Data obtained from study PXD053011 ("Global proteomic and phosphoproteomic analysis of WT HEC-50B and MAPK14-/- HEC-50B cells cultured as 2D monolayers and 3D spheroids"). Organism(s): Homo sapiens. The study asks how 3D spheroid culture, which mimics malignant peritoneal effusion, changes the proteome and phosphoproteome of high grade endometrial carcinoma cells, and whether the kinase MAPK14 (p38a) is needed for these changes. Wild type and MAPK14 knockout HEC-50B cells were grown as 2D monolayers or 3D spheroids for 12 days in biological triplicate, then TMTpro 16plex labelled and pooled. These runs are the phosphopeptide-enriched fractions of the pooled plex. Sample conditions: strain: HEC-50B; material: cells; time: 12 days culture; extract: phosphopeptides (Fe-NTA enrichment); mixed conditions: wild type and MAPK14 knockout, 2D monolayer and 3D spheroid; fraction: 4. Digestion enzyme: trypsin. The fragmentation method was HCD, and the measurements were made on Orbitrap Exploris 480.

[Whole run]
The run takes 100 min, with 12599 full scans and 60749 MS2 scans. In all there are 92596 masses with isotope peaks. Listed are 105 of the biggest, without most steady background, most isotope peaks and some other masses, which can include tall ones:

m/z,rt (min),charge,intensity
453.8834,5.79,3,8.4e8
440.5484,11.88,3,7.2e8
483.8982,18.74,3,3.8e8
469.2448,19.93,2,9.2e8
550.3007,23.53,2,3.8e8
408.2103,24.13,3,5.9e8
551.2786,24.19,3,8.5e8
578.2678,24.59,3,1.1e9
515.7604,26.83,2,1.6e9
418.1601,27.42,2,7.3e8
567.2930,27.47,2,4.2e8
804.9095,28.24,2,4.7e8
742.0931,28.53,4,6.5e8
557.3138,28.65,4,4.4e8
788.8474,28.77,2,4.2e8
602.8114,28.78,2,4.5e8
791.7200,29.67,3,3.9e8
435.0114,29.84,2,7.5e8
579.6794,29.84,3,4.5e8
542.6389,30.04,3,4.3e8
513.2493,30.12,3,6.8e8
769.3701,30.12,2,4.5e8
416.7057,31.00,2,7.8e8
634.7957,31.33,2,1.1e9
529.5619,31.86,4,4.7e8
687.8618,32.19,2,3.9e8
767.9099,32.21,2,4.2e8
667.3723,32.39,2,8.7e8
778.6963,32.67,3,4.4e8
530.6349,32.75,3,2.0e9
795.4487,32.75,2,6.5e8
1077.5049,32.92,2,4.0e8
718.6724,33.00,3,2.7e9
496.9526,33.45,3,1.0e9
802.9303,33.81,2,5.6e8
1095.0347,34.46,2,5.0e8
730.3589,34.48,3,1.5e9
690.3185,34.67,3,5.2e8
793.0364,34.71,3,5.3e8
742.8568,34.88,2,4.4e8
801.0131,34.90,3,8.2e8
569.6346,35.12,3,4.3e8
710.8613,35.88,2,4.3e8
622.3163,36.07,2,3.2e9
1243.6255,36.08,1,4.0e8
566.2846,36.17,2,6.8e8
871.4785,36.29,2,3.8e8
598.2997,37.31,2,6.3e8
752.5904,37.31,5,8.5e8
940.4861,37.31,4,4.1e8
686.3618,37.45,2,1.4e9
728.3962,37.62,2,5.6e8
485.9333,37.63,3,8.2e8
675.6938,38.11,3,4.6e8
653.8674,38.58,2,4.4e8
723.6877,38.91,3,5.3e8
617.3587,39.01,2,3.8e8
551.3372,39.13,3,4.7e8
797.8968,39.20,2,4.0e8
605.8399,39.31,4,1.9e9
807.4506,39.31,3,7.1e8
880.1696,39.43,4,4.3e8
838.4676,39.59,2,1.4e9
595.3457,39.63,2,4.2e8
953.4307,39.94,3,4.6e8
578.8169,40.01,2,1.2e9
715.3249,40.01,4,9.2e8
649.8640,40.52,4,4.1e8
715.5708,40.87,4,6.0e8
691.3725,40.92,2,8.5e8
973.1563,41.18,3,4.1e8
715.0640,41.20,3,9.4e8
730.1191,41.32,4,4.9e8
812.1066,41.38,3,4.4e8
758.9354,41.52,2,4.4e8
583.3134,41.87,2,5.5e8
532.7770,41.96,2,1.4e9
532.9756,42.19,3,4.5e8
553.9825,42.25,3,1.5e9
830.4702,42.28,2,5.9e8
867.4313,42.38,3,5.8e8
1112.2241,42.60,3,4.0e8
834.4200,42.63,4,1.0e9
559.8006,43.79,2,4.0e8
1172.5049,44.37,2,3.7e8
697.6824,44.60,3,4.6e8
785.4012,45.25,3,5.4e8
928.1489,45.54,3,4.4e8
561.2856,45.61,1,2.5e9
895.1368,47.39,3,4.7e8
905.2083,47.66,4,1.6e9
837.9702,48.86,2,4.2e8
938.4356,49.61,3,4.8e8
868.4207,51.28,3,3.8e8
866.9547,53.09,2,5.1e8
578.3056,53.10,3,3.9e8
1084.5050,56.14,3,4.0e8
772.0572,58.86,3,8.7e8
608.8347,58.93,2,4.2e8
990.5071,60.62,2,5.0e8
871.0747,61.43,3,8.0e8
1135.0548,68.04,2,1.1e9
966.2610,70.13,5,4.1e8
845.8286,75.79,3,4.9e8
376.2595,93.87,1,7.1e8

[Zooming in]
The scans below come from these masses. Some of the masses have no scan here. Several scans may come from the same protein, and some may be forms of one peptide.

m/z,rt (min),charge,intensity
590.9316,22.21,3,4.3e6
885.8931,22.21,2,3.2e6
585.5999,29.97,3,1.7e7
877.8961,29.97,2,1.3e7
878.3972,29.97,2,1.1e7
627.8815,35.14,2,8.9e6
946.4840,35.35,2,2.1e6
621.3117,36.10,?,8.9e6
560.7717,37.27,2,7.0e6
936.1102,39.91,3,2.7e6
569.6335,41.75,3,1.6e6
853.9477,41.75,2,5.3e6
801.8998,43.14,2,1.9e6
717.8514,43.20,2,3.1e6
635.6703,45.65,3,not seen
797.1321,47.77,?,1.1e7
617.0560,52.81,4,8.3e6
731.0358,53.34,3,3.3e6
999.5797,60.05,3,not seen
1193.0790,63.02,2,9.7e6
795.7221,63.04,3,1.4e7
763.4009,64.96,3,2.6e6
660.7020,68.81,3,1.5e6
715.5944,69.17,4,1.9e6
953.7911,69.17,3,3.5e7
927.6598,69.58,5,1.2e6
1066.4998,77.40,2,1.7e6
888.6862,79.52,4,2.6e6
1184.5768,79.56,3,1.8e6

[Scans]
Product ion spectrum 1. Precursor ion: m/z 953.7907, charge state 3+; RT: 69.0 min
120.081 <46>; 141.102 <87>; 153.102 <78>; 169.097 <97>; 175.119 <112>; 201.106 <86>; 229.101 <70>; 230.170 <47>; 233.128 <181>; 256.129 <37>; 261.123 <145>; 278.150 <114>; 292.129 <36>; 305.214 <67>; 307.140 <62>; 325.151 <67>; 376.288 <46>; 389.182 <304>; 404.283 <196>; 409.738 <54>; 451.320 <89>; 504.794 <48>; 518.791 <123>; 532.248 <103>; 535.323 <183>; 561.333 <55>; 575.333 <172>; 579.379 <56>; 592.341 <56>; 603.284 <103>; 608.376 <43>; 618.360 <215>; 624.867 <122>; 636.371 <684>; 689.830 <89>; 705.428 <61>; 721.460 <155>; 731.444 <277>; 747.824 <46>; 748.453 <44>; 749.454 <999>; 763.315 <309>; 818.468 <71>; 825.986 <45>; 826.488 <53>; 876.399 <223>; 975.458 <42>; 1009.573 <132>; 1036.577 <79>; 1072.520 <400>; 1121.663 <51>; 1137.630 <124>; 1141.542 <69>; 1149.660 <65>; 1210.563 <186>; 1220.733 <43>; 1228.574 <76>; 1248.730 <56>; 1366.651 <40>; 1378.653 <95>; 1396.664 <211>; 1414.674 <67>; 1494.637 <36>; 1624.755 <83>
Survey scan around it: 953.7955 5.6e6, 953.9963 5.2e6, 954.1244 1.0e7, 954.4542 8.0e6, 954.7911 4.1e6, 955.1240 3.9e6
Matched peaks: {"y1 +R": 175.119, "y5": 532.248, "y6 +A": 603.284, "y7 +C(+57.02)": 763.315, "y8 +I": 876.399, "y10 +PV": 1072.520, "y14": 1494.637, "y14++": 747.824, "b1 +(+304.21)-V": 404.283, "b2 +M": 535.323, "b3 +T": 636.371, "b4 +I": 749.454, "b6 +PY": 1009.573, "b7 +Q": 1137.630, "y11-H3PO4": 1141.542, "y12-H3PO4": 1228.574, "y14-H3PO4": 1396.664, "y16-H3PO4": 1624.755, "b3-H2O": 618.360, "b4-H2O": 731.444, "a1": 376.288, "a3": 608.376, "a4": 721.460, "internal PA-CO": 141.102, "internal PA": 169.097, "internal PM-CO": 201.106, "internal PM": 229.101, "internal PY-CO": 233.128, "internal PAS": 256.129, "internal PY": 261.123, "internal YQ": 292.129, "internal PYQ": 389.182, "tag ion": 305.214}
ID: (+304.21)-VMTIPYQPMPASS(+79.97)PVIC(+57.02)AGGQDR (prob. 95%); else (+304.21)-VMTIPYQPMPAS(+79.97)SPVIC(+57.02)AGGQDR (prob. 5%)
Protein: Poly(rC)-binding protein 1 (PCBP1, Q15365)

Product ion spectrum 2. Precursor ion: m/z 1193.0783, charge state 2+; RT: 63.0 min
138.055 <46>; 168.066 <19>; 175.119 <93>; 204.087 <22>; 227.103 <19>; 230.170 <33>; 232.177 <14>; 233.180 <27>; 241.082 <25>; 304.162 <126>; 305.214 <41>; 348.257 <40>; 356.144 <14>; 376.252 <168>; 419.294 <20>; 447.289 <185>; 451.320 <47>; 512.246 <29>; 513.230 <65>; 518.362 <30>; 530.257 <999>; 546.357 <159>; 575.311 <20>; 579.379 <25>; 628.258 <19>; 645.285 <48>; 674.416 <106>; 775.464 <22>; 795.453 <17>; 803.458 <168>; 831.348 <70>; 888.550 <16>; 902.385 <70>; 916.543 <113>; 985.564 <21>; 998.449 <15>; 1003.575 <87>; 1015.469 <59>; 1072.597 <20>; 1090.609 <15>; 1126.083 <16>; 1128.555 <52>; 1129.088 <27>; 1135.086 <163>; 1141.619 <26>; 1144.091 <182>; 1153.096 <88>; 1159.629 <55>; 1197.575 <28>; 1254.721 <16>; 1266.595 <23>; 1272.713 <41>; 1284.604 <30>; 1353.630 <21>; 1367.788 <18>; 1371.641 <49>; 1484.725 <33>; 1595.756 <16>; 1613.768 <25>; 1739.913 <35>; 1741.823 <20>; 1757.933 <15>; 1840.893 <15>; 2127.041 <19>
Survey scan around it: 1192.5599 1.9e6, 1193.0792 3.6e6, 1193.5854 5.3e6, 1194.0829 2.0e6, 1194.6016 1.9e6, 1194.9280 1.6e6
Matched peaks: {"y1 +R": 175.119, "y2 +E": 304.162, "y4 +PE": 530.257, "y5 +D": 645.285, "y7 +GE": 831.348, "y8 +A": 902.385, "y9 +L": 1015.469, "y10 +I": 1128.555, "b1 +(+304.21)-A": 376.252, "b2 +A": 447.289, "b3 +V": 546.357, "b4 +Q": 674.416, "b5 +E": 803.458, "b6 +L": 916.543, "b7 +S": 1003.575, "b8 +S": 1090.609, "y4-H2O": 512.246, "y4-NH3": 513.230, "y5-NH3": 628.258, "y9-NH3": 998.449, "y11-H3PO4": 1197.575, "y12-H3PO4": 1284.604, "y13-H3PO4": 1371.641, "y14-H3PO4": 1484.725, "y15-H3PO4": 1613.768, "y16-H3PO4": 1741.823, "y17-H3PO4": 1840.893, "b7-H2O": 985.564, "b8-H2O": 1072.597, "b9-H3PO4": 1159.629, "b10-H3PO4": 1272.713, "b15-H3PO4": 1757.933, "a1": 348.257, "a2": 419.294, "a3": 518.362, "a5": 775.464, "a6": 888.550, "precursor-H3PO4++": 1144.091, "internal PE": 227.103, "internal PEE": 356.144, "tag ion": 305.214}
ID: (+304.21)-AAVQELSSS(+79.97)ILAGEDPEER (prob. 98%)
Protein: Presenilin-1 (PSEN1, P49768)

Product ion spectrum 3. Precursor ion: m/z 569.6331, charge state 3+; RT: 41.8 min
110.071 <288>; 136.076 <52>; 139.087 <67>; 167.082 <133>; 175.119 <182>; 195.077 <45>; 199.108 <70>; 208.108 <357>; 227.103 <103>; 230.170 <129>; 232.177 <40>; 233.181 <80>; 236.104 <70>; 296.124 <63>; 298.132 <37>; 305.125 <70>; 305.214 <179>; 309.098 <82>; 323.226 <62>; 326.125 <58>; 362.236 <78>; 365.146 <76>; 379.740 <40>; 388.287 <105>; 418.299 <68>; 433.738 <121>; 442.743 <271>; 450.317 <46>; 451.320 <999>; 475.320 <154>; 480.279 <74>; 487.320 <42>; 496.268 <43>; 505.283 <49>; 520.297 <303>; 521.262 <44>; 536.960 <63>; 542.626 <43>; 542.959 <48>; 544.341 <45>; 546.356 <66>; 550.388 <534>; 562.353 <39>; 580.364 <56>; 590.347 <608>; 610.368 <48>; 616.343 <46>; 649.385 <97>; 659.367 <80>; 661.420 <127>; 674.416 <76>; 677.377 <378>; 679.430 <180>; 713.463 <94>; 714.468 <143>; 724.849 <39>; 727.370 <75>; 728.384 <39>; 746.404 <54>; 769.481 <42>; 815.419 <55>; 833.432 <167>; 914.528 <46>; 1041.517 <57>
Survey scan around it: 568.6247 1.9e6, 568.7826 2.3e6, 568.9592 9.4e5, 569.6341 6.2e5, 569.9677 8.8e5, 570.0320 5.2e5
Matched peaks: {"y1 +K(+304.21)": 451.320, "y2 +V": 550.388, "y3 +E": 679.430, "b1 +(+304.21)-G": 362.236, "b2 +I": 475.320, "b3 +D": 590.347, "b4 +S": 677.377, "y3-H2O": 661.420, "y4-H2O++": 379.740, "b4-H2O": 659.367, "b5-H2O": 746.404, "b6-H3PO4": 833.432, "a3": 562.353, "a4": 649.385, "internal PE-CO": 199.108, "internal PE": 227.103, "tag ion": 305.214}
ID: (+304.21)-GIDSSS(+79.97)PEVK(+304.21) (prob. 90%); else (+304.21)-GIDSS(+79.97)SPEVK(+304.21) (prob. 10%)
Protein: Poly(rC)-binding protein 1 (PCBP1, Q15365)

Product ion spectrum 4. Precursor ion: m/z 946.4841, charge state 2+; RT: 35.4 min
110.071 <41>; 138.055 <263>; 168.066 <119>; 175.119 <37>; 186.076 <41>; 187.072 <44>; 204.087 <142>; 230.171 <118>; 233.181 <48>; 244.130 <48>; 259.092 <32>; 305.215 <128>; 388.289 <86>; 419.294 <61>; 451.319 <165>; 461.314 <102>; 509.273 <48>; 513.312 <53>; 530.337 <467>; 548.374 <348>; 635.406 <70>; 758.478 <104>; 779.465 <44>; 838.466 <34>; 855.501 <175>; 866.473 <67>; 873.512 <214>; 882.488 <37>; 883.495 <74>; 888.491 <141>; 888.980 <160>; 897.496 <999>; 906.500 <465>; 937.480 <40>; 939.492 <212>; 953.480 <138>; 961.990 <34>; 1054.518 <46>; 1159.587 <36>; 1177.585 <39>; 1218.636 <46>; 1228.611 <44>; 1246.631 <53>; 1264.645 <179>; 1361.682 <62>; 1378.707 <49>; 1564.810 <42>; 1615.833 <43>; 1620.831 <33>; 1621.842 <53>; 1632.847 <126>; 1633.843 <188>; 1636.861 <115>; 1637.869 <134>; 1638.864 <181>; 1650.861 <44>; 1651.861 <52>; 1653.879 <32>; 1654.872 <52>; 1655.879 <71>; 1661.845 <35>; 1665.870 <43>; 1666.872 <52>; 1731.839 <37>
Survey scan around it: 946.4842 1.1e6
Matched peaks: {"y1 +K(+304.21)": 451.319, "y2 +P": 548.374, "y3 +S": 635.406, "y5 +GS": 779.465, "y6 +C(+57.02)": 939.492, "y7 +D": 1054.518, "y9 +PL": 1264.645, "b1 +(+304.21)-R": 461.314, "b4 +S(+79.97)PL": 838.466, "b5 +D": 953.480, "b2-H3PO4": 530.337, "b5-H3PO4": 855.501, "b8-H3PO4": 1159.587, "b9-H3PO4": 1246.631, "precursor-H3PO4++": 897.496, "precursor-H2O++": 937.480, "tag ion": 305.215}
ID: (+304.21)-RS(+79.97)PLDC(+57.02)GSSPK(+304.21) (prob. 99%)
Protein: Protein tyrosine phosphatase domain-containing protein 1 (PTPDC1, A2A3K4)

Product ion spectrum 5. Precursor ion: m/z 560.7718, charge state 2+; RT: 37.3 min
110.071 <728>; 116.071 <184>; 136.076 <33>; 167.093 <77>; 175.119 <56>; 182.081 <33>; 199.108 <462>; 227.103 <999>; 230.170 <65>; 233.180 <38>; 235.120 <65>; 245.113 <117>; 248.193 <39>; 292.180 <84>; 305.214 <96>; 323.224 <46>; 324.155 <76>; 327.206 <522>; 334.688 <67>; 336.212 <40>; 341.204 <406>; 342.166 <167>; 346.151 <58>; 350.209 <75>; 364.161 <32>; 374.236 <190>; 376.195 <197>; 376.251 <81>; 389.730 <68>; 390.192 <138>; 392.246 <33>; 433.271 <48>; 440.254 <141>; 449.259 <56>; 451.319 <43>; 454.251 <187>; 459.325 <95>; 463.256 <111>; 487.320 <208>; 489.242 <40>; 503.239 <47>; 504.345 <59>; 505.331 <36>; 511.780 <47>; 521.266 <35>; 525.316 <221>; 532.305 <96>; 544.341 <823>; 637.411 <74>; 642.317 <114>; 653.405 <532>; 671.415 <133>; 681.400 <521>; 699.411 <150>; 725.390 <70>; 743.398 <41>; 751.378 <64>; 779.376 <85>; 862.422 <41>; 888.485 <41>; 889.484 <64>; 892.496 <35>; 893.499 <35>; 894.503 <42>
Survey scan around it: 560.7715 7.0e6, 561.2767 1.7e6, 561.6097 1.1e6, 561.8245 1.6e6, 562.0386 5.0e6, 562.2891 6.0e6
Matched peaks: {"y1 +P": 116.071, "y2 +E": 245.113, "y3 +P": 342.166, "b3 +(+304.21)-S(+79.97)LG": 642.317, "b4 +H": 779.376, "b4++": 390.192, "b6++ +PE": 503.239, "y2-H2O": 227.103, "y3-H2O": 324.155, "b2-H3PO4": 487.320, "b3-H3PO4": 544.341, "b4-H3PO4": 681.400, "b4-H3PO4++": 341.204, "b5-H3PO4++": 389.730, "b6-H3PO4++": 454.251, "a4": 751.378, "precursor-H3PO4++": 511.780, "internal HP": 235.120, "internal HPE-H2O": 346.151, "internal HPE": 364.161, "Imm-H": 110.071, "tag ion": 305.214}
ID: (+304.21)-S(+79.97)LGHPEP (prob. 99%)
Protein: Presenilin-1 (PSEN1, P49768)

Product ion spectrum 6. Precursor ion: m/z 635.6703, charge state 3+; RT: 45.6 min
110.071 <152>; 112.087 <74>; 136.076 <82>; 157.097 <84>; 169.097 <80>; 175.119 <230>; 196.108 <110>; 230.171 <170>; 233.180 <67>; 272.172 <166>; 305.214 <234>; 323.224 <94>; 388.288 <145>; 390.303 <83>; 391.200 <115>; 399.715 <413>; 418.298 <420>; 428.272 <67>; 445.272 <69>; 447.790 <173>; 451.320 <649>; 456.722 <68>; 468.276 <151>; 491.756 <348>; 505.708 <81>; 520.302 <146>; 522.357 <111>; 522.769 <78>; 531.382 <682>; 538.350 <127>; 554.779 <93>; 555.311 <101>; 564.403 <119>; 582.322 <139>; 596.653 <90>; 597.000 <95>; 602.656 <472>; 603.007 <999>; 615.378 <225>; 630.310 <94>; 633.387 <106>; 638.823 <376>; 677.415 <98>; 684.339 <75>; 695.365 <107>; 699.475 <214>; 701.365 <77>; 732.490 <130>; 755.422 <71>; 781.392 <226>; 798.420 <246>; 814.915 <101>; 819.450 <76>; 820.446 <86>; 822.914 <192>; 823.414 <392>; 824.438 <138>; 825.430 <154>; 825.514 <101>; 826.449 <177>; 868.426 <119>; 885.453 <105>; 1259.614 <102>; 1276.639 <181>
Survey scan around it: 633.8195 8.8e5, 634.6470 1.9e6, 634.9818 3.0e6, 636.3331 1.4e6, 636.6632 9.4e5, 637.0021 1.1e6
Matched peaks: {"y1 +R": 175.119, "y2 +P": 272.172, "y3 +R": 428.272, "y6 +GSE": 701.365, "y7 +P": 798.420, "y7++": 399.715, "y8 +S": 885.453, "y9++ +P": 491.756, "b1 +(+304.21)-L": 418.298, "b2 +L": 531.382, "b4 +PA": 699.475, "y6-NH3": 684.339, "y7-NH3": 781.392, "y7-NH3++": 391.200, "y8-NH3": 868.426, "y11-H3PO4++": 554.779, "y13-H3PO4": 1276.639, "y13-H3PO4++": 638.823, "y14-H3PO4++": 695.365, "b6-H3PO4": 825.514, "a1": 390.303, "precursor-H3PO4+++": 603.007, "internal PA": 169.097, "Imm-R-NH3": 112.087, "tag ion": 305.214}
ID: (+304.21)-LLPAGS(+79.97)PSPGSERPR (prob. 99%)
Protein: Homeobox protein HMX2 (HMX2, A2RU54)

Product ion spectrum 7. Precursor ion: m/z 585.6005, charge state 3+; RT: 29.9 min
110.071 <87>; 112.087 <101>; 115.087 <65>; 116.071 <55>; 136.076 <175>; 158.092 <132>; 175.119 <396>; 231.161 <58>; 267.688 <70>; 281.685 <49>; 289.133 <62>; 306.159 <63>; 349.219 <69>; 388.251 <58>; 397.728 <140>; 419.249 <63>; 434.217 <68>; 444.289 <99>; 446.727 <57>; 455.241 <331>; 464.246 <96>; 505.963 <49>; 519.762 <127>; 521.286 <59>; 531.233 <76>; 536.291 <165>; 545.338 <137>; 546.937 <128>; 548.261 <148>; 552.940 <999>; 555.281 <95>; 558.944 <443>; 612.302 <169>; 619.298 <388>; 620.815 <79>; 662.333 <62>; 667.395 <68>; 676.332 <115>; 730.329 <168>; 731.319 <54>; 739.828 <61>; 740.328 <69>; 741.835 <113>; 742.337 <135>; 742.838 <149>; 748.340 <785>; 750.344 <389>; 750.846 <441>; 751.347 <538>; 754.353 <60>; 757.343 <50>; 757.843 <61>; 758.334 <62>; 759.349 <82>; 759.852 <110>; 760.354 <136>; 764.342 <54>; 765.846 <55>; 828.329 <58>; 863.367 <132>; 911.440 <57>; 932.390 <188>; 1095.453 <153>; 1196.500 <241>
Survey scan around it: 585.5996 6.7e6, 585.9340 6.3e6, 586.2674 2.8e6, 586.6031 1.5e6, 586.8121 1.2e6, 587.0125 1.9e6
Matched peaks: {"y1 +R": 175.119, "y2 +M": 306.159, "y3 +Q": 434.217, "y4 +N": 548.261, "y5 +A": 619.298, "y6 +E": 748.340, "y7 +D": 863.367, "b1++ +(+304.21)-R": 231.161, "b2++ +T": 281.685, "y1-NH3": 158.092, "y2-NH3": 289.133, "y4-NH3": 531.233, "y6-H2O": 730.329, "y6-NH3": 731.319, "y8-H3PO4": 932.390, "y9-H3PO4": 1095.453, "y10-H3PO4": 1196.500, "b2-NH3": 545.338, "b4-H3PO4++": 397.728, "b5-H3PO4++": 455.241, "b6-H3PO4++": 519.762, "b7-H3PO4++": 555.281, "b8-H3PO4++": 612.302, "b9-H3PO4++": 676.332, "precursor-H3PO4+++": 552.940, "Imm-R-NH3": 112.087, "Imm-Y": 136.076}
ID: (+304.21)-RTYS(+79.97)DEANQMR (prob. 99%)
Protein: Rab11 family-interacting protein 5 (RAB11FIP5, Q9BXF6)

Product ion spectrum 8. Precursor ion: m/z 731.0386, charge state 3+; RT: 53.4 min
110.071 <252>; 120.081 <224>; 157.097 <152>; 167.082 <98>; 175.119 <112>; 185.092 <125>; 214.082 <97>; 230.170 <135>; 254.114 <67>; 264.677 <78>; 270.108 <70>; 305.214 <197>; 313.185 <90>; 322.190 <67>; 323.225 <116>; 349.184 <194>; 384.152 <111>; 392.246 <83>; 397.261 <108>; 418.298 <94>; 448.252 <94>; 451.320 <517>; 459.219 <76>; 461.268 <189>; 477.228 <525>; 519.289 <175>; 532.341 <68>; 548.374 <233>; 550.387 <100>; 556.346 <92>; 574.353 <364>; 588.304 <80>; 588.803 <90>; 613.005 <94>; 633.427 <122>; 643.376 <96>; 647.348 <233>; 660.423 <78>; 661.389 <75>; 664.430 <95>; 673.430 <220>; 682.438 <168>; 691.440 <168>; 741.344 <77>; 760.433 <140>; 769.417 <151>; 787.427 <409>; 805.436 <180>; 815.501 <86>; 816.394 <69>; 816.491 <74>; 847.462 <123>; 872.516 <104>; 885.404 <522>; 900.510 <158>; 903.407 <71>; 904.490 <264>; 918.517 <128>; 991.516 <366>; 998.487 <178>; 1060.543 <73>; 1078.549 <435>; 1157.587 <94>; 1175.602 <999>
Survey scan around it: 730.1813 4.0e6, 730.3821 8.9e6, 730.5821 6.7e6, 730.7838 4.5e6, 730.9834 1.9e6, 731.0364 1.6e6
Matched peaks: {"y1 +R": 175.119, "y3 +SS": 349.184, "y4 +V": 448.252, "y5 +A": 519.289, "y6 +Q": 647.348, "y7 +L": 760.433, "y8 +S": 847.462, "y9 +G": 904.490, "y10 +S": 991.516, "y11 +S": 1078.549, "y12 +P": 1175.602, "y12++": 588.304, "b1 +(+304.21)-S": 392.246, "b6": 903.407, "y11-H2O": 1060.543, "y12-H2O": 1157.587, "b2-H3PO4": 461.268, "b3-H3PO4": 574.353, "b4-H3PO4": 661.389, "b4-H2O": 741.344, "b6-H3PO4": 805.436, "b6-H2O": 885.404, "b7-H3PO4": 918.517, "b7-H2O": 998.487, "internal PS-CO": 157.097, "internal PS-H2O": 167.082, "internal PS": 185.092, "internal LQA": 313.185, "tag ion": 305.214, "y12++ M+1": 588.803}
ID: (+304.21)-SS(+79.97)ISGSLPSSGSLQAVSSR (prob. 95%)
Protein: Rab11 family-interacting protein 5 (RAB11FIP5, Q9BXF6)

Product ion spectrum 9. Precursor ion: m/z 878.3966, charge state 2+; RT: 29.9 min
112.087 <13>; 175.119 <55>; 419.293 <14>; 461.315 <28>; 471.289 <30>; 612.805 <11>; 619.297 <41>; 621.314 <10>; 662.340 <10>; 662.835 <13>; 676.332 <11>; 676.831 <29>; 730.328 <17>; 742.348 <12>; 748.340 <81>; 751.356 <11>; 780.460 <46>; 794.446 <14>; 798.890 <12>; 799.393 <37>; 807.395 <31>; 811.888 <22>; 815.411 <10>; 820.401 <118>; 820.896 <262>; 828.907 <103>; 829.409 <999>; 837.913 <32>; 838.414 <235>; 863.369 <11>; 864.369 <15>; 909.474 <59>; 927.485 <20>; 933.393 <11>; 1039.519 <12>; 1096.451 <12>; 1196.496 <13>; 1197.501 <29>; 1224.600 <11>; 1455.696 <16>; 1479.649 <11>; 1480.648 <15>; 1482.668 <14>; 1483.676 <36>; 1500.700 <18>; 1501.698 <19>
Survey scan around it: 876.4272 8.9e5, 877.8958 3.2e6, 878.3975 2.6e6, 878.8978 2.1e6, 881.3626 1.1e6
Matched peaks: {"y1 +R": 175.119, "y5": 619.297, "y6 +E": 748.340, "y7 +D": 863.369, "b1 +(+304.21)-R": 461.315, "y6-H2O": 730.328, "y10-H3PO4": 1196.496, "b4-H3PO4": 794.446, "b5-H3PO4": 909.474, "b9-H3PO4++": 676.332, "precursor-H3PO4++": 828.907, "Imm-R-NH3": 112.087, "b9-H3PO4++ M+1": 676.831, "precursor-H3PO4++ M+1": 829.409, "y7 M+1": 864.369, "y10-H3PO4 M+1": 1197.501}
ID: (+304.21)-RTYS(+79.97)DEANQMR with an M+1 precursor (prob. 55%); else (+304.21)-RT(+79.97)YSDEANQMR with an M+1 precursor (prob. 40%)
Protein: Rab11 family-interacting protein 5 (RAB11FIP5, Q9BXF6)

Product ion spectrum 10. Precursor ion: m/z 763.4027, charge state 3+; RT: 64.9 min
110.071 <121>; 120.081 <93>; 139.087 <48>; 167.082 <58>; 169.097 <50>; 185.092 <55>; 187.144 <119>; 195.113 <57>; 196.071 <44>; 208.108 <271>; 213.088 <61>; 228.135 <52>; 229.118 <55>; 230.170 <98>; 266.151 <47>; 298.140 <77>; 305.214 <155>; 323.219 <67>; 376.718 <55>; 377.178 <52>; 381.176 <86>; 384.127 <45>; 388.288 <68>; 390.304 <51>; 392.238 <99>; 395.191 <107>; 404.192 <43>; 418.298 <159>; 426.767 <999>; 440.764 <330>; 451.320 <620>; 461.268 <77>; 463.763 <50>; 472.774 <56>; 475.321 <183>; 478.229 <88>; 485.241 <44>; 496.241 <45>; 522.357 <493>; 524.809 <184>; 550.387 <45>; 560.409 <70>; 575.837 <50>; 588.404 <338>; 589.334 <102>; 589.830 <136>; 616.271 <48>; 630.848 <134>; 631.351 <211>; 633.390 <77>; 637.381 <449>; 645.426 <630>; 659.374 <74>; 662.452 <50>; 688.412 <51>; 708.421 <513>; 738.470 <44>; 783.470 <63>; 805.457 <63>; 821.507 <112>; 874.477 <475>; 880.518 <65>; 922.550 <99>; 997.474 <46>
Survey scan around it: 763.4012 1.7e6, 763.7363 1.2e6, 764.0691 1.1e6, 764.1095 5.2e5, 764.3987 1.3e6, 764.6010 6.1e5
Matched peaks: {"y1 +K(+304.21)": 451.320, "y2 +A": 522.357, "y3 +D": 637.381, "y4 +A": 708.421, "y5 +L": 821.507, "y6 +T": 922.550, "b1 +(+304.21)-L": 418.298, "b2 +G": 475.321, "b3 +L": 588.404, "b4 +G": 645.426, "b5 +C(+57.02)": 805.457, "b6-H3PO4": 874.477, "a1": 390.304, "a3": 560.409, "internal PA": 169.097, "internal PP": 195.113, "internal GLG": 228.135, "internal PPA": 266.151, "internal PAE": 298.140, "internal PPAE": 395.191, "internal PPAET": 496.241, "tag ion": 305.214}
ID: (+304.21)-LGLGC(+57.02)S(+79.97)PPAETLADAK(+304.21) (prob. 99%)
Protein: Katanin-interacting protein (KATNIP, O60303)

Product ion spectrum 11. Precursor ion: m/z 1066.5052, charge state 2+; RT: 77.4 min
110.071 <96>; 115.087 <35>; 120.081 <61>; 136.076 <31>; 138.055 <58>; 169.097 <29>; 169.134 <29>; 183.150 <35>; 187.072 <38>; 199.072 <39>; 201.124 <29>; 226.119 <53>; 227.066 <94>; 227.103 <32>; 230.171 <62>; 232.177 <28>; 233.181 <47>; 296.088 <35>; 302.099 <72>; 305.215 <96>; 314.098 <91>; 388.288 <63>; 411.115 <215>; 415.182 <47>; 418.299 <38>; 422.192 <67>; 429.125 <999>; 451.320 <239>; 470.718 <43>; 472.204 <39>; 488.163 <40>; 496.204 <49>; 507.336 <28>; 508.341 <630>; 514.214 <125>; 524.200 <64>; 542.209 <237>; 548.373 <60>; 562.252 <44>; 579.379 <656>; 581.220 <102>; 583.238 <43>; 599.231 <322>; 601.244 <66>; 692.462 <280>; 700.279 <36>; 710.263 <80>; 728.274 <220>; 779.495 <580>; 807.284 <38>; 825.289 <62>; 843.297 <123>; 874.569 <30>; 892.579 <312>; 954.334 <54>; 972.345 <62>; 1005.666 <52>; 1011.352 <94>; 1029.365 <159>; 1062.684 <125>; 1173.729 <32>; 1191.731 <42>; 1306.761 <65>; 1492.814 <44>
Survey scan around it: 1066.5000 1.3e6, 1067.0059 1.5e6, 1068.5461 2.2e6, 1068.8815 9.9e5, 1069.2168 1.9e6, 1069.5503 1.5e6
Matched peaks: {"y1 +K(+304.21)": 451.320, "y2 +G": 508.341, "y3 +A": 579.379, "y4 +L": 692.462, "y5 +S": 779.495, "y6 +L": 892.579, "y7 +L": 1005.666, "y8 +G": 1062.684, "y9 +E": 1191.731, "y10 +D": 1306.761, "y12 +GE": 1492.814, "y6-H2O": 874.569, "b2-H3PO4": 227.066, "b3-H3PO4": 314.098, "b4-H3PO4": 429.125, "b5-H3PO4": 542.209, "b6-H3PO4": 599.231, "b7-H3PO4": 728.274, "b8-H3PO4": 843.297, "b9-H3PO4": 972.345, "b10-H3PO4": 1029.365, "internal GE": 187.072, "internal LS": 201.124, "internal GED": 302.099, "internal DLGE": 415.182, "tag ion": 305.215}
ID: (+42.01)-S(+79.97)DSDLGEDEGLLSLAGK(+304.21) (prob. 65%); else (+42.01)-SDS(+79.97)DLGEDEGLLSLAGK(+304.21) (prob. 30%)
Protein: Homeobox protein TGIF2 (TGIF2, Q9GZN2)

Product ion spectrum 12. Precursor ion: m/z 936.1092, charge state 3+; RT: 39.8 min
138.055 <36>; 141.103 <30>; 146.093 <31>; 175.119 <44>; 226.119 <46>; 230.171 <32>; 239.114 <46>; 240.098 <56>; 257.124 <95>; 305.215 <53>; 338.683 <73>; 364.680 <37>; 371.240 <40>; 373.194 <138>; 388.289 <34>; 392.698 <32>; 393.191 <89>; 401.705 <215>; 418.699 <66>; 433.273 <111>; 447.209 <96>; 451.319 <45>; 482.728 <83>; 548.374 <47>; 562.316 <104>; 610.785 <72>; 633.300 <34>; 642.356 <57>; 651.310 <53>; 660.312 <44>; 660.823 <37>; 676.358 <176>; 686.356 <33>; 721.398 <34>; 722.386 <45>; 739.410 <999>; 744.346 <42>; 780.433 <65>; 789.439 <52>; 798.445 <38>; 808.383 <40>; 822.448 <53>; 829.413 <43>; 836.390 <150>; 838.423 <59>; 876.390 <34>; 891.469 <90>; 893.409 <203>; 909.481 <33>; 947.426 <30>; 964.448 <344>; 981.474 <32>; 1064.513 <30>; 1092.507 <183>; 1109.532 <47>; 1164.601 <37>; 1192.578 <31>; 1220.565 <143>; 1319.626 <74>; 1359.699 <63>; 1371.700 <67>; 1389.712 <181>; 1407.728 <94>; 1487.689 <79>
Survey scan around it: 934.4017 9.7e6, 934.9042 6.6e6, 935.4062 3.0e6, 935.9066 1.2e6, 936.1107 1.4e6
Matched peaks: {"y1 +R": 175.119, "y3 +PV": 371.240, "y6 +PSS": 642.356, "y7 +P": 739.410, "y15": 1487.689, "y15++": 744.346, "b1 +(+304.21)-Q": 433.273, "b2 +E": 562.316, "b3 +N": 676.358, "b4 +C(+57.02)": 836.390, "b5 +G": 893.409, "b6 +A": 964.448, "b7 +Q": 1092.507, "b8 +Q": 1220.565, "b9 +V": 1319.626, "y7-H2O": 721.398, "y7-NH3": 722.386, "y8-H3PO4": 822.448, "y9-H3PO4": 909.481, "y12-H3PO4": 1164.601, "y15-H3PO4": 1389.712, "b5-NH3": 876.390, "b6-NH3": 947.426, "a7": 1064.513, "a8": 1192.578, "internal PAG": 226.119, "internal QQ": 257.124, "tag ion": 305.215}
ID: (+304.21)-QENC(+57.02)GAQQVPAGPGTST(+79.97)PPSSPVR (prob. 90%); else (+304.21)-QENC(+57.02)GAQQVPAGPGTS(+79.97)TPPSSPVR (prob. 5%)
Protein: tRNA-dihydrouridine(47) synthase [NAD(P)(+)]-like (DUS3L, Q96G46)

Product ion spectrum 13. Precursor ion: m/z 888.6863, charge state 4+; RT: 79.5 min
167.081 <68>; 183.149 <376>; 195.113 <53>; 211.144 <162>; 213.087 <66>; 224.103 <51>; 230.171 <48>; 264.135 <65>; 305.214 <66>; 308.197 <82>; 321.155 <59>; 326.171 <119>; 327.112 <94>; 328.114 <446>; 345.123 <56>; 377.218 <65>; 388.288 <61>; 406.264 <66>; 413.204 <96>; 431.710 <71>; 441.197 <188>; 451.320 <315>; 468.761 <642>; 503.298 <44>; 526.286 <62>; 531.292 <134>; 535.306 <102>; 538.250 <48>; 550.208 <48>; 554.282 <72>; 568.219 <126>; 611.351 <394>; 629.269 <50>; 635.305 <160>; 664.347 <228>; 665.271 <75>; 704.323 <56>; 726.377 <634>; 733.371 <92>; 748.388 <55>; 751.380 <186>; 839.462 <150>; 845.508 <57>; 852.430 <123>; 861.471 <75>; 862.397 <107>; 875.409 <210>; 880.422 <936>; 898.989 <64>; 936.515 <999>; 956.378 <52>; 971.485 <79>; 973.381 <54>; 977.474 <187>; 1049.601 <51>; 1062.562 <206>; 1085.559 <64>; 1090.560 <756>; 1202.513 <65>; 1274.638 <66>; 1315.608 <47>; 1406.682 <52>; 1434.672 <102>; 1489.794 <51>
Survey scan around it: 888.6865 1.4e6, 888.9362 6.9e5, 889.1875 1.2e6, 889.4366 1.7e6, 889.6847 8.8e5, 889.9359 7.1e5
Matched peaks: {"y1 +K(+304.21)": 451.320, "y2 +C(+57.02)": 611.351, "y3 +D": 726.377, "y4 +L": 839.462, "y5 +P": 936.515, "y5++": 468.761, "y6 +L": 1049.601, "y10": 1489.794, "y13++ +PPL": 898.989, "b1 +(+304.21)-T": 406.264, "b2 +E": 535.306, "b3 +E": 664.347, "b4 +S": 751.380, "b5 +E": 880.422, "b6 +P": 977.474, "b7 +L": 1090.560, "b9 +PS": 1274.638, "b10 +C(+57.02)": 1434.672, "b4-H2O": 733.371, "a5": 852.430, "a7": 1062.562, "a10": 1406.682, "internal PL-CO": 183.149, "internal PP": 195.113, "internal PL": 211.144, "internal PD": 213.087, "internal PLP": 308.197, "internal LPD": 326.171, "internal PSC(+57.02)-H2O": 327.112, "internal PDD": 328.114, "internal PSC(+57.02)": 345.123, "internal LPDD": 441.197, "internal PLPDD": 538.250, "internal PDDLL": 554.282, "internal PGS(+79.97)PPL": 629.269, "internal PPLPDD": 635.305, "tag ion": 305.214}
ID: (+304.21)-TEESEPLPSC(+57.02)PGS(+79.97)PPLPDDLLPLDC(+57.02)K(+304.21) (prob. 98%)
Protein: STAGA complex 65 subunit gamma (SUPT7L, O94864)

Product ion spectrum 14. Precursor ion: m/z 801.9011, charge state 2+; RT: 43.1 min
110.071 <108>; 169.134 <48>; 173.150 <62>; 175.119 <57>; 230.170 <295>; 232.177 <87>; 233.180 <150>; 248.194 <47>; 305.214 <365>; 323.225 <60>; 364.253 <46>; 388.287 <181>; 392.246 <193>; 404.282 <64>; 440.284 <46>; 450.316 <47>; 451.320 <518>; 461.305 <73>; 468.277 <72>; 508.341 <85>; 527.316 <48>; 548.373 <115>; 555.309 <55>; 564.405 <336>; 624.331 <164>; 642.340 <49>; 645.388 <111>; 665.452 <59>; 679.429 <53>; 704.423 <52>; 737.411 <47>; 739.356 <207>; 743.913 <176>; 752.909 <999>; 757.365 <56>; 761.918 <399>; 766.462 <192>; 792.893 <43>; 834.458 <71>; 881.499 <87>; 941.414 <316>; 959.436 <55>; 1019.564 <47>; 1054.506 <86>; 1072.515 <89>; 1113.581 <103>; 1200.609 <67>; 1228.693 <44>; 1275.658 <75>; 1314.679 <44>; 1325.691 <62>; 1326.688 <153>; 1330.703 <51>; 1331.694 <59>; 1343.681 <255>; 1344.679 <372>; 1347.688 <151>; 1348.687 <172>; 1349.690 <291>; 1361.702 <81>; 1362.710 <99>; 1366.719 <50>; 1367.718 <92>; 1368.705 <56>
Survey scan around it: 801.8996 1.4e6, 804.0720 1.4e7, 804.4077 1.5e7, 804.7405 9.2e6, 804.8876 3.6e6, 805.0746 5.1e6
Matched peaks: {"y1 +K(+304.21)": 451.320, "y2 +L": 564.405, "y3 +D": 679.429, "y4 +S": 766.462, "b1 +(+304.21)-S": 392.246, "b2 +Y": 555.309, "y7-H3PO4": 1113.581, "b3-H3PO4": 624.331, "b4-H3PO4": 739.356, "b6-H3PO4": 941.414, "b7-H3PO4": 1054.506, "a1": 364.253, "a2": 527.316, "precursor-H3PO4++": 752.909, "precursor-H2O++": 792.893, "tag ion": 305.214}
ID: (+304.21)-SYS(+79.97)DSDLK(+304.21) (prob. 85%); else (+304.21)-SYSDS(+79.97)DLK(+304.21) (prob. 15%)
Protein: Protein tyrosine phosphatase domain-containing protein 1 (PTPDC1, A2A3K4)

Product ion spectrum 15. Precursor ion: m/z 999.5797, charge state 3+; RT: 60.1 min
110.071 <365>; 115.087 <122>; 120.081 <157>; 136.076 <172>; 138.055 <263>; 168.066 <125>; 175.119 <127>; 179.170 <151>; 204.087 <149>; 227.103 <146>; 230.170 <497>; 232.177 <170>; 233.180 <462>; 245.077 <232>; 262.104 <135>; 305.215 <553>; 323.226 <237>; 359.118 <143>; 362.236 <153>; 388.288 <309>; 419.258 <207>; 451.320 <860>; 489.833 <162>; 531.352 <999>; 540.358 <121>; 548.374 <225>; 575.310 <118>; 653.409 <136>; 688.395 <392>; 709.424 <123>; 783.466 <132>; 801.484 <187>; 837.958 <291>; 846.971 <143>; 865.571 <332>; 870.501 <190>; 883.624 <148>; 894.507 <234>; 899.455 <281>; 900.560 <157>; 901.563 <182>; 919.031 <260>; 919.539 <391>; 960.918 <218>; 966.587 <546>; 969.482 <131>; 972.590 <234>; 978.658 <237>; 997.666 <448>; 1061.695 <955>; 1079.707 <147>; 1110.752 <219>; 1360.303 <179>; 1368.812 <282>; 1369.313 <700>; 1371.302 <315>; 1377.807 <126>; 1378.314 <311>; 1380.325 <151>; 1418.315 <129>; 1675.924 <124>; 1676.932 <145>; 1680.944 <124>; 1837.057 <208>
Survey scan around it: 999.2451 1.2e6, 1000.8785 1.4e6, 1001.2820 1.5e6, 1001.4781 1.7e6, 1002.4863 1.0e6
Matched peaks: {"y1 +K(+304.21)": 451.320, "y2 +K(+304.21)": 883.624, "y3 +N": 997.666, "y4 +L": 1110.752, "y9++": 870.501, "y10 +P": 1837.057, "y10++": 919.031, "b1 +(+304.21)-G": 362.236, "b3 +AK(+304.21)": 865.571, "b4 +L": 978.658, "b4++": 489.833, "b5-H3PO4": 1061.695, "b5-H3PO4++": 531.352, "b10-H3PO4++": 837.958, "b11-H3PO4++": 894.507, "precursor-H3PO4+++": 966.587, "tag ion": 305.215, "y10++ M+1": 919.539}
ID: (+304.21)-GAK(+304.21)LT(+79.97)PEEEEILNK(+304.21)K(+304.21) with an M+1 precursor (prob. 99%)
Protein: Small ribosomal subunit protein eS8 (RPS8, P62241)

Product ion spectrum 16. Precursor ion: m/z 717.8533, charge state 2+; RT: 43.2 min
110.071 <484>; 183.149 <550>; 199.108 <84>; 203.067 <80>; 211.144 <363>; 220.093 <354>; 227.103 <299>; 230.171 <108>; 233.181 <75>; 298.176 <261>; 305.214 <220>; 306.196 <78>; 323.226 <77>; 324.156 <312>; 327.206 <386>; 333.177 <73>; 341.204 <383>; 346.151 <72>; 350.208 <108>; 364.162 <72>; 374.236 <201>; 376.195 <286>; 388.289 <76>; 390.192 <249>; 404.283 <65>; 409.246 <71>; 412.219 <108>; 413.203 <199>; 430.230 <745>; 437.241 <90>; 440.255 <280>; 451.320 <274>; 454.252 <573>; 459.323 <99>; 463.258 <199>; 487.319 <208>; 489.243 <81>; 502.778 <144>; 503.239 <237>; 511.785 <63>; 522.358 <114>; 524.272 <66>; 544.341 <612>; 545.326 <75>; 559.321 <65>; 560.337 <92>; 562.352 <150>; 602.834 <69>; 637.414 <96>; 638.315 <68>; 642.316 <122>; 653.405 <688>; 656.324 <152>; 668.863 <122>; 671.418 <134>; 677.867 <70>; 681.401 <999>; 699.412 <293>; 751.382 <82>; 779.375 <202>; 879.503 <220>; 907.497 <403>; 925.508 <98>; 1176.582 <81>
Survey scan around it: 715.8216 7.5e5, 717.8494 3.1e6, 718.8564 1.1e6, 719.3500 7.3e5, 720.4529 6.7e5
Relative to scan 5, the neutral mass is about 314.16 Da heavier. Shared peaks include that scan's b3, b4 and b6++. Shifted by that mass: that scan's y1 to 430.230 (y4 here), y3 to 656.324 (y6 here).
Matched peaks: {"y2 +SN": 220.093, "y3 +L": 333.177, "y4 +P": 430.230, "y6 +PE": 656.324, "b3 +(+304.21)-S(+79.97)LG": 642.316, "b4 +H": 779.375, "b6++ +PE": 503.239, "y2-NH3": 203.067, "y4-H2O": 412.219, "y4-NH3": 413.203, "y6-H2O": 638.315, "b2-H3PO4": 487.319, "b3-H3PO4": 544.341, "b4-H3PO4": 681.401, "b6-H3PO4": 907.497, "b6-H3PO4++": 454.252, "b7-H3PO4++": 502.778, "b8-H3PO4++": 559.321, "b9-H3PO4++": 602.834, "a4": 751.382, "precursor-H3PO4++": 668.863, "internal PL-CO": 183.149, "internal PE-CO": 199.108, "internal PL": 211.144, "internal PE": 227.103, "internal PLS": 298.176, "internal PEP": 324.156, "internal HPE-H2O": 346.151, "internal HPE": 364.162, "internal PEPL": 437.241, "internal PEPLS": 524.272, "Imm-H": 110.071, "tag ion": 305.214}
ID: (+304.21)-S(+79.97)LGHPEPLSN (prob. 99%)
Protein: Presenilin-1 (PSEN1, P49768)

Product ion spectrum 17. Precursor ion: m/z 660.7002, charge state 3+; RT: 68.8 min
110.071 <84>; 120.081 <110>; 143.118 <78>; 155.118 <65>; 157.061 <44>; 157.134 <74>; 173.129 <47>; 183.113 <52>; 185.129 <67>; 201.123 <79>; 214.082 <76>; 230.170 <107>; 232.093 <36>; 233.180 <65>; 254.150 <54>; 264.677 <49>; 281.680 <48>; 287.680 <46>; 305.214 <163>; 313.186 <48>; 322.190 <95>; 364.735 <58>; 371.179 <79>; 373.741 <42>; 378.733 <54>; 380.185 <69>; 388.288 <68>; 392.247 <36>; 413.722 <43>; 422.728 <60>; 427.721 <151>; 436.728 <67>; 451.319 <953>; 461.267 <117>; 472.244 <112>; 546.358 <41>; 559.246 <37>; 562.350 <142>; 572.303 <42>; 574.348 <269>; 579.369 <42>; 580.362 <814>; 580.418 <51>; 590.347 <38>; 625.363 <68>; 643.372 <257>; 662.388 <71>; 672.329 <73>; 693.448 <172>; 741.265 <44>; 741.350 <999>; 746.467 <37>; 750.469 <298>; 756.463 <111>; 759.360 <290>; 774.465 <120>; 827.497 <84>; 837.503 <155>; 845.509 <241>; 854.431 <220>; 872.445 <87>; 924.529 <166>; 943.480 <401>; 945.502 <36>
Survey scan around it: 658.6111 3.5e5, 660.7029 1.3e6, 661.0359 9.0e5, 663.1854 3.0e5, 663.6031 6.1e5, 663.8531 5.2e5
Matched peaks: {"y1 +K(+304.21)": 451.319, "y2 +E": 580.362, "y3 +L": 693.448, "y4 +G": 750.469, "y5 +S": 837.503, "y6 +S": 924.529, "b1 +(+304.21)-S": 392.247, "b2 +S(+79.97)": 559.246, "b3 +L": 672.329, "b4 +S": 759.360, "b5 +I": 872.445, "b6 +A": 943.480, "y2-H2O": 562.350, "y2-H2O++": 281.680, "b2-H3PO4": 461.267, "b3-H3PO4": 574.348, "b4-H2O": 741.350, "b5-H3PO4": 774.465, "b5-H2O": 854.431, "b6-H3PO4": 845.509, "internal IA-CO": 157.134, "internal LS-CO": 173.129, "internal LS-H2O": 183.113, "internal IA": 185.129, "internal LS": 201.123, "internal SSG-H2O": 214.082, "internal SSG": 232.093, "tag ion": 305.214}
ID: (+304.21)-SS(+79.97)LSIALSSGLEK(+304.21) (prob. 95%)
Protein: Rab11 family-interacting protein 5 (RAB11FIP5, Q9BXF6)

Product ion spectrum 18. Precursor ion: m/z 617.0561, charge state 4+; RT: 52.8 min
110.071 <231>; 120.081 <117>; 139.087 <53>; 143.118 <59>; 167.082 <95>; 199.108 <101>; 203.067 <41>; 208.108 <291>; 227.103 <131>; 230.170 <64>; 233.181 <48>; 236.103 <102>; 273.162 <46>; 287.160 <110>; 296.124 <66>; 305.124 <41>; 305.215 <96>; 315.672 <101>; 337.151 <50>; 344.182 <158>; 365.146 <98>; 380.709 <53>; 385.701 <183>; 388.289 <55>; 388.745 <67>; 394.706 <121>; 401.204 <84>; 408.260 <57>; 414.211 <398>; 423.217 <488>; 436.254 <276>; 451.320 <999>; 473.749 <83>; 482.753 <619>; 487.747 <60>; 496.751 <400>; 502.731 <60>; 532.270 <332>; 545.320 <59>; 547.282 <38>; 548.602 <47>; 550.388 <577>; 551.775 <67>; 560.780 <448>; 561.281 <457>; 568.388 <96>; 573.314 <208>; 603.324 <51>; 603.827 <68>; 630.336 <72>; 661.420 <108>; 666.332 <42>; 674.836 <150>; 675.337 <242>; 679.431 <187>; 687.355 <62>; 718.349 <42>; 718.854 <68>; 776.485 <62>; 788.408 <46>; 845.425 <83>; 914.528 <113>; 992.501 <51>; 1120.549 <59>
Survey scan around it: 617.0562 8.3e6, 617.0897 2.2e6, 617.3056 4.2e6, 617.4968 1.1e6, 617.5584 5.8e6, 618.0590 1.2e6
Relative to scan 3, the neutral mass is about 758.32 Da heavier. Recurring here: scan 3's y1, y2 and y3. Shifted by that mass: that scan's b1 to 1120.549 (b9 here).
Matched peaks: {"y1 +K(+304.21)": 451.320, "y2 +V": 550.388, "y3 +E": 679.431, "y4 +P": 776.485, "y4++": 388.745, "b1 +(+304.21)-M": 436.254, "b2 +H": 573.314, "b2++": 287.160, "b3 +G": 630.336, "b3++": 315.672, "b4 +G": 687.355, "b4++": 344.182, "b5 +T": 788.408, "b5++": 394.706, "b6 +G": 845.425, "b6++": 423.217, "b7 +F": 992.501, "b7++": 496.751, "b8++ +A": 532.270, "b9 +G": 1120.549, "b9++": 560.780, "b11++ +ID": 674.836, "b12++ +S": 718.349, "y3-H2O": 661.420, "b5-H2O++": 385.701, "b6-H2O++": 414.211, "b7-H2O++": 487.747, "b9-H2O++": 551.775, "a1": 408.260, "a2": 545.320, "internal PE-CO": 199.108, "internal DS": 203.067, "internal PE": 227.103, "Imm-H": 110.071, "Imm-F": 120.081, "tag ion": 305.215, "b9++ M+1": 561.281, "b11++ M+1": 675.337, "b12++ M+1": 718.854}
ID: (+304.21)-MHGGTGFAGIDSSS(+79.97)PEVK(+304.21) (prob. 80%); else (+304.21)-MHGGTGFAGIDSS(+79.97)SPEVK(+304.21) (prob. 15%); else (+304.21)-MHGGTGFAGIDS(+79.97)SSPEVK(+304.21) (prob. 5%)
Protein: Poly(rC)-binding protein 1 (PCBP1, Q15365)

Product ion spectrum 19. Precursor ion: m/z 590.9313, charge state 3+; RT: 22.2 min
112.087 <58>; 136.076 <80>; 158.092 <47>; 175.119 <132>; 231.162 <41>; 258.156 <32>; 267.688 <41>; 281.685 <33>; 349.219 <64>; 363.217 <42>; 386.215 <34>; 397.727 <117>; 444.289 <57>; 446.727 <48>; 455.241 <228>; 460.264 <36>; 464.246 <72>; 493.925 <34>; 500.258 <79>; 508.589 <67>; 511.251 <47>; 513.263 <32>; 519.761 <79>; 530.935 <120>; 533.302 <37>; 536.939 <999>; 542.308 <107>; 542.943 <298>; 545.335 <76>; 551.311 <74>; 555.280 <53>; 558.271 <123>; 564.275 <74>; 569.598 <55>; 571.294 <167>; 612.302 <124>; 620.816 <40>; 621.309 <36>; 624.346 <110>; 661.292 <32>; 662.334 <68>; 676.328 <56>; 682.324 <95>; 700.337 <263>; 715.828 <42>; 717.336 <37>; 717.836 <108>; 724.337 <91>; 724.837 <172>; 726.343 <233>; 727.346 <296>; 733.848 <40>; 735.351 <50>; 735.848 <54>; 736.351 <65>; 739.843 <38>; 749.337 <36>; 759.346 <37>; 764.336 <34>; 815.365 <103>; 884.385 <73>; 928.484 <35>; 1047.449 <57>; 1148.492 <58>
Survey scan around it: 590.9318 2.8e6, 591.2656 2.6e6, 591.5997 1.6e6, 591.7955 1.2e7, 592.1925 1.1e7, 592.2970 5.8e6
Compared with scan 7, this peptide measures about 15.99 Da heavier. Recurring here: that scan's b1++, b2++ and y1. Shifted by that mass: that scan's y6 to 764.336.
Matched peaks: {"y1 +R": 175.119, "y6": 764.336, "b1++ +(+304.21)-R": 231.162, "b2++ +T": 281.685, "b3++ +Y": 363.217, "b8++": 661.292, "y1-NH3": 158.092, "y2-CH4SO": 258.156, "y3-CH4SO": 386.215, "y4-CH4SO": 500.258, "y5-CH4SO": 571.294, "y6-CH4SO": 700.337, "y7-CH4SO": 815.365, "b2-NH3": 545.335, "b4-H3PO4++": 397.727, "b5-H3PO4++": 455.241, "b6-H3PO4++": 519.761, "b7-H3PO4++": 555.280, "b8-H3PO4++": 612.302, "b9-H3PO4++": 676.328, "precursor-H3PO4+++": 558.271, "precursor-CH4SO+++": 569.598, "Imm-R-NH3": 112.087, "Imm-Y": 136.076}
ID: (+304.21)-RTYS(+79.97)DEANQM(+15.99)R (prob. 99%)
Protein: Rab11 family-interacting protein 5 (RAB11FIP5, Q9BXF6)

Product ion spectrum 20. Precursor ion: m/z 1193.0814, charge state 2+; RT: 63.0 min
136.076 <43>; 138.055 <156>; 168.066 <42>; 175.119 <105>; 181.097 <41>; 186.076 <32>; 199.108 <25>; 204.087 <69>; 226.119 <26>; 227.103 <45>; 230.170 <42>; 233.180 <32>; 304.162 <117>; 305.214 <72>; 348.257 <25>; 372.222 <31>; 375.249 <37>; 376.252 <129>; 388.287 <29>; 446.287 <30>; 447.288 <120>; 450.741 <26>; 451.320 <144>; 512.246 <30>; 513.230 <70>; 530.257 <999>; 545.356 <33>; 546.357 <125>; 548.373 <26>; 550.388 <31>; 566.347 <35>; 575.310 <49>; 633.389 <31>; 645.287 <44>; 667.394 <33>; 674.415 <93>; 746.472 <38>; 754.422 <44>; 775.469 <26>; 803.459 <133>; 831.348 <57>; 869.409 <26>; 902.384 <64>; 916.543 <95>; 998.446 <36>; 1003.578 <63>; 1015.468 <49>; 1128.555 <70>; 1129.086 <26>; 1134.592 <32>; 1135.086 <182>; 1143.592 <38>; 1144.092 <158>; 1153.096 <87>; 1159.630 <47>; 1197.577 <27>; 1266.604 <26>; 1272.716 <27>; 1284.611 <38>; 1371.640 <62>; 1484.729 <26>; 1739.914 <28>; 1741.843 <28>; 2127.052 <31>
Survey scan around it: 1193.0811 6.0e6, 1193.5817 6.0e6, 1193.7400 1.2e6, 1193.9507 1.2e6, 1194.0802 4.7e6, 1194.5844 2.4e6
Same precursor as scan 2 and at about the same time. Recurring here: that scan's y1, y2, y4, y5, y7, y8, y9 and y10.
Matched peaks: {"y1 +R": 175.119, "y2 +E": 304.162, "y4 +PE": 530.257, "y5 +D": 645.287, "y7 +GE": 831.348, "y8 +A": 902.384, "y9 +L": 1015.468, "y10 +I": 1128.555, "b1 +(+304.21)-A": 376.252, "b2 +A": 447.288, "b3 +V": 546.357, "b4 +Q": 674.415, "b5 +E": 803.459, "b6 +L": 916.543, "b7 +S": 1003.578, "y4-H2O": 512.246, "y4-NH3": 513.230, "y9-NH3": 998.446, "y11-H3PO4": 1197.577, "y12-H3PO4": 1284.611, "y13-H3PO4": 1371.640, "y14-H3PO4": 1484.729, "b9-H3PO4": 1159.630, "b10-H3PO4": 1272.716, "a1": 348.257, "a5": 775.469, "precursor-H3PO4++": 1144.092, "internal PE-CO": 199.108, "internal PE": 227.103, "tag ion": 305.214}
ID: (+304.21)-AAVQELSSS(+79.97)ILAGEDPEER (prob. 85%); else (+304.21)-AAVQELSS(+79.97)SILAGEDPEER (prob. 15%)
Protein: Presenilin-1 (PSEN1, P49768)

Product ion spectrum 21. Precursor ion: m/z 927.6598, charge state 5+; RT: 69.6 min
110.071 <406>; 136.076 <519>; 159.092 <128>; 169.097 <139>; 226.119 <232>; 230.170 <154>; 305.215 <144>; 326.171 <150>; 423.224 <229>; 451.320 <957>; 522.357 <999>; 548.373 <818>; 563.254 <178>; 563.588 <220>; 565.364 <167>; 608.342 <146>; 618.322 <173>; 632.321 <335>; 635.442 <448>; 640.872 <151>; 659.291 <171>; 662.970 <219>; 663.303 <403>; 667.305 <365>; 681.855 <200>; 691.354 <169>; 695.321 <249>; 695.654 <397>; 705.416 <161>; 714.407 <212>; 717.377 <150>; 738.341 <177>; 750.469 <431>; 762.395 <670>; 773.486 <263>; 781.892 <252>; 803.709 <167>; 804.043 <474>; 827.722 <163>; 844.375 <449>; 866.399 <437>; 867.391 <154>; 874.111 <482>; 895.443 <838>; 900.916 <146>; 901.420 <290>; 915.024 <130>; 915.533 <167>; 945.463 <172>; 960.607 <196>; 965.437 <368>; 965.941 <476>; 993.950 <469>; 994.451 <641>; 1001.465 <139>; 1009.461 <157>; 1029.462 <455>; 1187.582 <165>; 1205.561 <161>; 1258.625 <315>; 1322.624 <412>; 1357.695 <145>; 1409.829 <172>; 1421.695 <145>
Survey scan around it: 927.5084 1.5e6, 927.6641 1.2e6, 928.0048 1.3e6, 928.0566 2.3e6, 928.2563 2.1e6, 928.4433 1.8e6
Matched peaks: {"y1 +K(+304.21)": 451.320, "y2 +A": 522.357, "y3 +L": 635.442, "y4 +D": 750.469, "y6 +PL": 960.607, "b3 +(+304.21)-C(+57.02)SD": 667.305, "b4 +A": 738.341, "b6 +AG": 866.399, "b7 +Y": 1029.462, "b13++": 844.375, "b13+++": 563.254, "b14++ +L": 900.916, "b15++ +E": 965.437, "b16++ +G": 993.950, "b16+++": 662.970, "b17+++ +P": 695.321, "b20+++ +PLD": 803.709, "a7": 1001.465, "internal PLD": 326.171, "internal PPLD": 423.224, "internal PHATHD": 659.291, "Imm-H": 110.071, "Imm-Y": 136.076, "tag ion": 305.215, "b13+++ M+1": 563.588, "b16+++ M+1": 663.303, "b17+++ M+1": 695.654, "b14++ M+1": 901.420, "b15++ M+1": 965.941, "b16++ M+1": 994.451}
ID: (+304.21)-C(+57.02)SDAAGYPHATHDLEGPPLDAYSIQGQHTIS(+79.97)PLDLAK(+304.21) (prob. 70%); else (+304.21)-C(+57.02)SDAAGYPHATHDLEGPPLDAY(+79.97)SIQGQHTISPLDLAK(+304.21) (prob. 5%); else (+304.21)-C(+57.02)SDAAGYPHATHDLEGPPLDAYSIQGQHT(+79.97)ISPLDLAK(+304.21) (prob. 5%)
Protein: Poly(rC)-binding protein 1 (PCBP1, Q15365)

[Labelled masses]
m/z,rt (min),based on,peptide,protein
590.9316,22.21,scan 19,(+304.21)-RTYS(+79.97)DEANQM(+15.99)R,RAB11FIP5
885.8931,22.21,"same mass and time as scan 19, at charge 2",(+304.21)-RTYS(+79.97)DEANQM(+15.99)R,RAB11FIP5
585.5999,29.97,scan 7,(+304.21)-RTYS(+79.97)DEANQMR,RAB11FIP5
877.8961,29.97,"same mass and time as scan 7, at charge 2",(+304.21)-RTYS(+79.97)DEANQMR,RAB11FIP5
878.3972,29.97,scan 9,(+304.21)-RTYS(+79.97)DEANQMR with an M+1 precursor (site uncertain),RAB11FIP5
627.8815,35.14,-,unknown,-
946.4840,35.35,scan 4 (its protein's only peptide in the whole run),(+304.21)-RS(+79.97)PLDC(+57.02)GSSPK(+304.21),PTPDC1 (rests on one peptide)
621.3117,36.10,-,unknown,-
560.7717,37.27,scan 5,(+304.21)-S(+79.97)LGHPEP,PSEN1
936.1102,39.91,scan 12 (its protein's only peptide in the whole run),(+304.21)-QENC(+57.02)GAQQVPAGPGTST(+79.97)PPSSPVR (site uncertain),DUS3L (rests on one peptide)
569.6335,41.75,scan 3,(+304.21)-GIDSSS(+79.97)PEVK(+304.21) (site uncertain),PCBP1
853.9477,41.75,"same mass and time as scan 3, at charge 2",(+304.21)-GIDSSS(+79.97)PEVK(+304.21) (site uncertain),PCBP1
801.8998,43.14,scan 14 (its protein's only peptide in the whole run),(+304.21)-SYS(+79.97)DSDLK(+304.21) (site uncertain),PTPDC1 (rests on one peptide)
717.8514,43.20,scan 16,(+304.21)-S(+79.97)LGHPEPLSN,PSEN1
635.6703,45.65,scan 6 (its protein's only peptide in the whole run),(+304.21)-LLPAGS(+79.97)PSPGSERPR,HMX2 (rests on one peptide)
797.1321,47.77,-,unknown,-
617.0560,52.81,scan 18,(+304.21)-MHGGTGFAGIDSSS(+79.97)PEVK(+304.21) (site uncertain),PCBP1
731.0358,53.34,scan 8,(+304.21)-SS(+79.97)ISGSLPSSGSLQAVSSR,RAB11FIP5
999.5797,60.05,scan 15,(+304.21)-GAK(+304.21)LT(+79.97)PEEEEILNK(+304.21)K(+304.21) with an M+1 precursor,RPS8
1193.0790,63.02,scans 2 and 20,(+304.21)-AAVQELSSS(+79.97)ILAGEDPEER,PSEN1
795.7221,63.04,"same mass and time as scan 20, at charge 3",(+304.21)-AAVQELSSS(+79.97)ILAGEDPEER (site uncertain),PSEN1
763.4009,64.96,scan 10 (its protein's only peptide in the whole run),(+304.21)-LGLGC(+57.02)S(+79.97)PPAETLADAK(+304.21),KATNIP (rests on one peptide)
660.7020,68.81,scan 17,(+304.21)-SS(+79.97)LSIALSSGLEK(+304.21),RAB11FIP5
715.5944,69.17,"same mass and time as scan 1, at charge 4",(+304.21)-VMTIPYQPMPASS(+79.97)PVIC(+57.02)AGGQDR (site uncertain),PCBP1
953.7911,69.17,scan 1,(+304.21)-VMTIPYQPMPASS(+79.97)PVIC(+57.02)AGGQDR (site uncertain),PCBP1
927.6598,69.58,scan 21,(+304.21)-C(+57.02)SDAAGYPHATHDLEGPPLDAYSIQGQHTIS(+79.97)PLDLAK(+304.21) (site uncertain),PCBP1
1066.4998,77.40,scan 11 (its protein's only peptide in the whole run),(+42.01)-S(+79.97)DSDLGEDEGLLSLAGK(+304.21) (site uncertain),TGIF2 (rests on one peptide)
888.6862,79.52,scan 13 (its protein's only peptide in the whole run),(+304.21)-TEESEPLPSC(+57.02)PGS(+79.97)PPLPDDLLPLDC(+57.02)K(+304.21),SUPT7L (rests on one peptide)
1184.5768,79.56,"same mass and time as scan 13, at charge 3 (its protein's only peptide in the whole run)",(+304.21)-TEESEPLPSC(+57.02)PGS(+79.97)PPLPDDLLPLDC(+57.02)K(+304.21),SUPT7L (rests on one peptide)

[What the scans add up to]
- Scans 1, 3, 18 and 21: 4 peptides of Poly(rC)-binding protein 1 (PCBP1, Q15365). These scans cover residues 178-237 and 251-268 of its 356 residues.
- Scans 2, 5, 16 and 20: 3 peptides of Presenilin-1 (PSEN1, P49768). These scans cover residues 43-52 and 359-377 of its 467 residues.
- Scans 4 and 14: 2 peptides of Protein tyrosine phosphatase domain-containing protein 1 (PTPDC1, A2A3K4). These scans cover residues 392-399 and 546-556 of its 754 residues.
- Scans 7, 8, 9, 17 and 19: 3 peptides of Rab11 family-interacting protein 5 (RAB11FIP5, Q9BXF6). These scans cover residues 304-314, 356-374 and 546-558 of its 653 residues.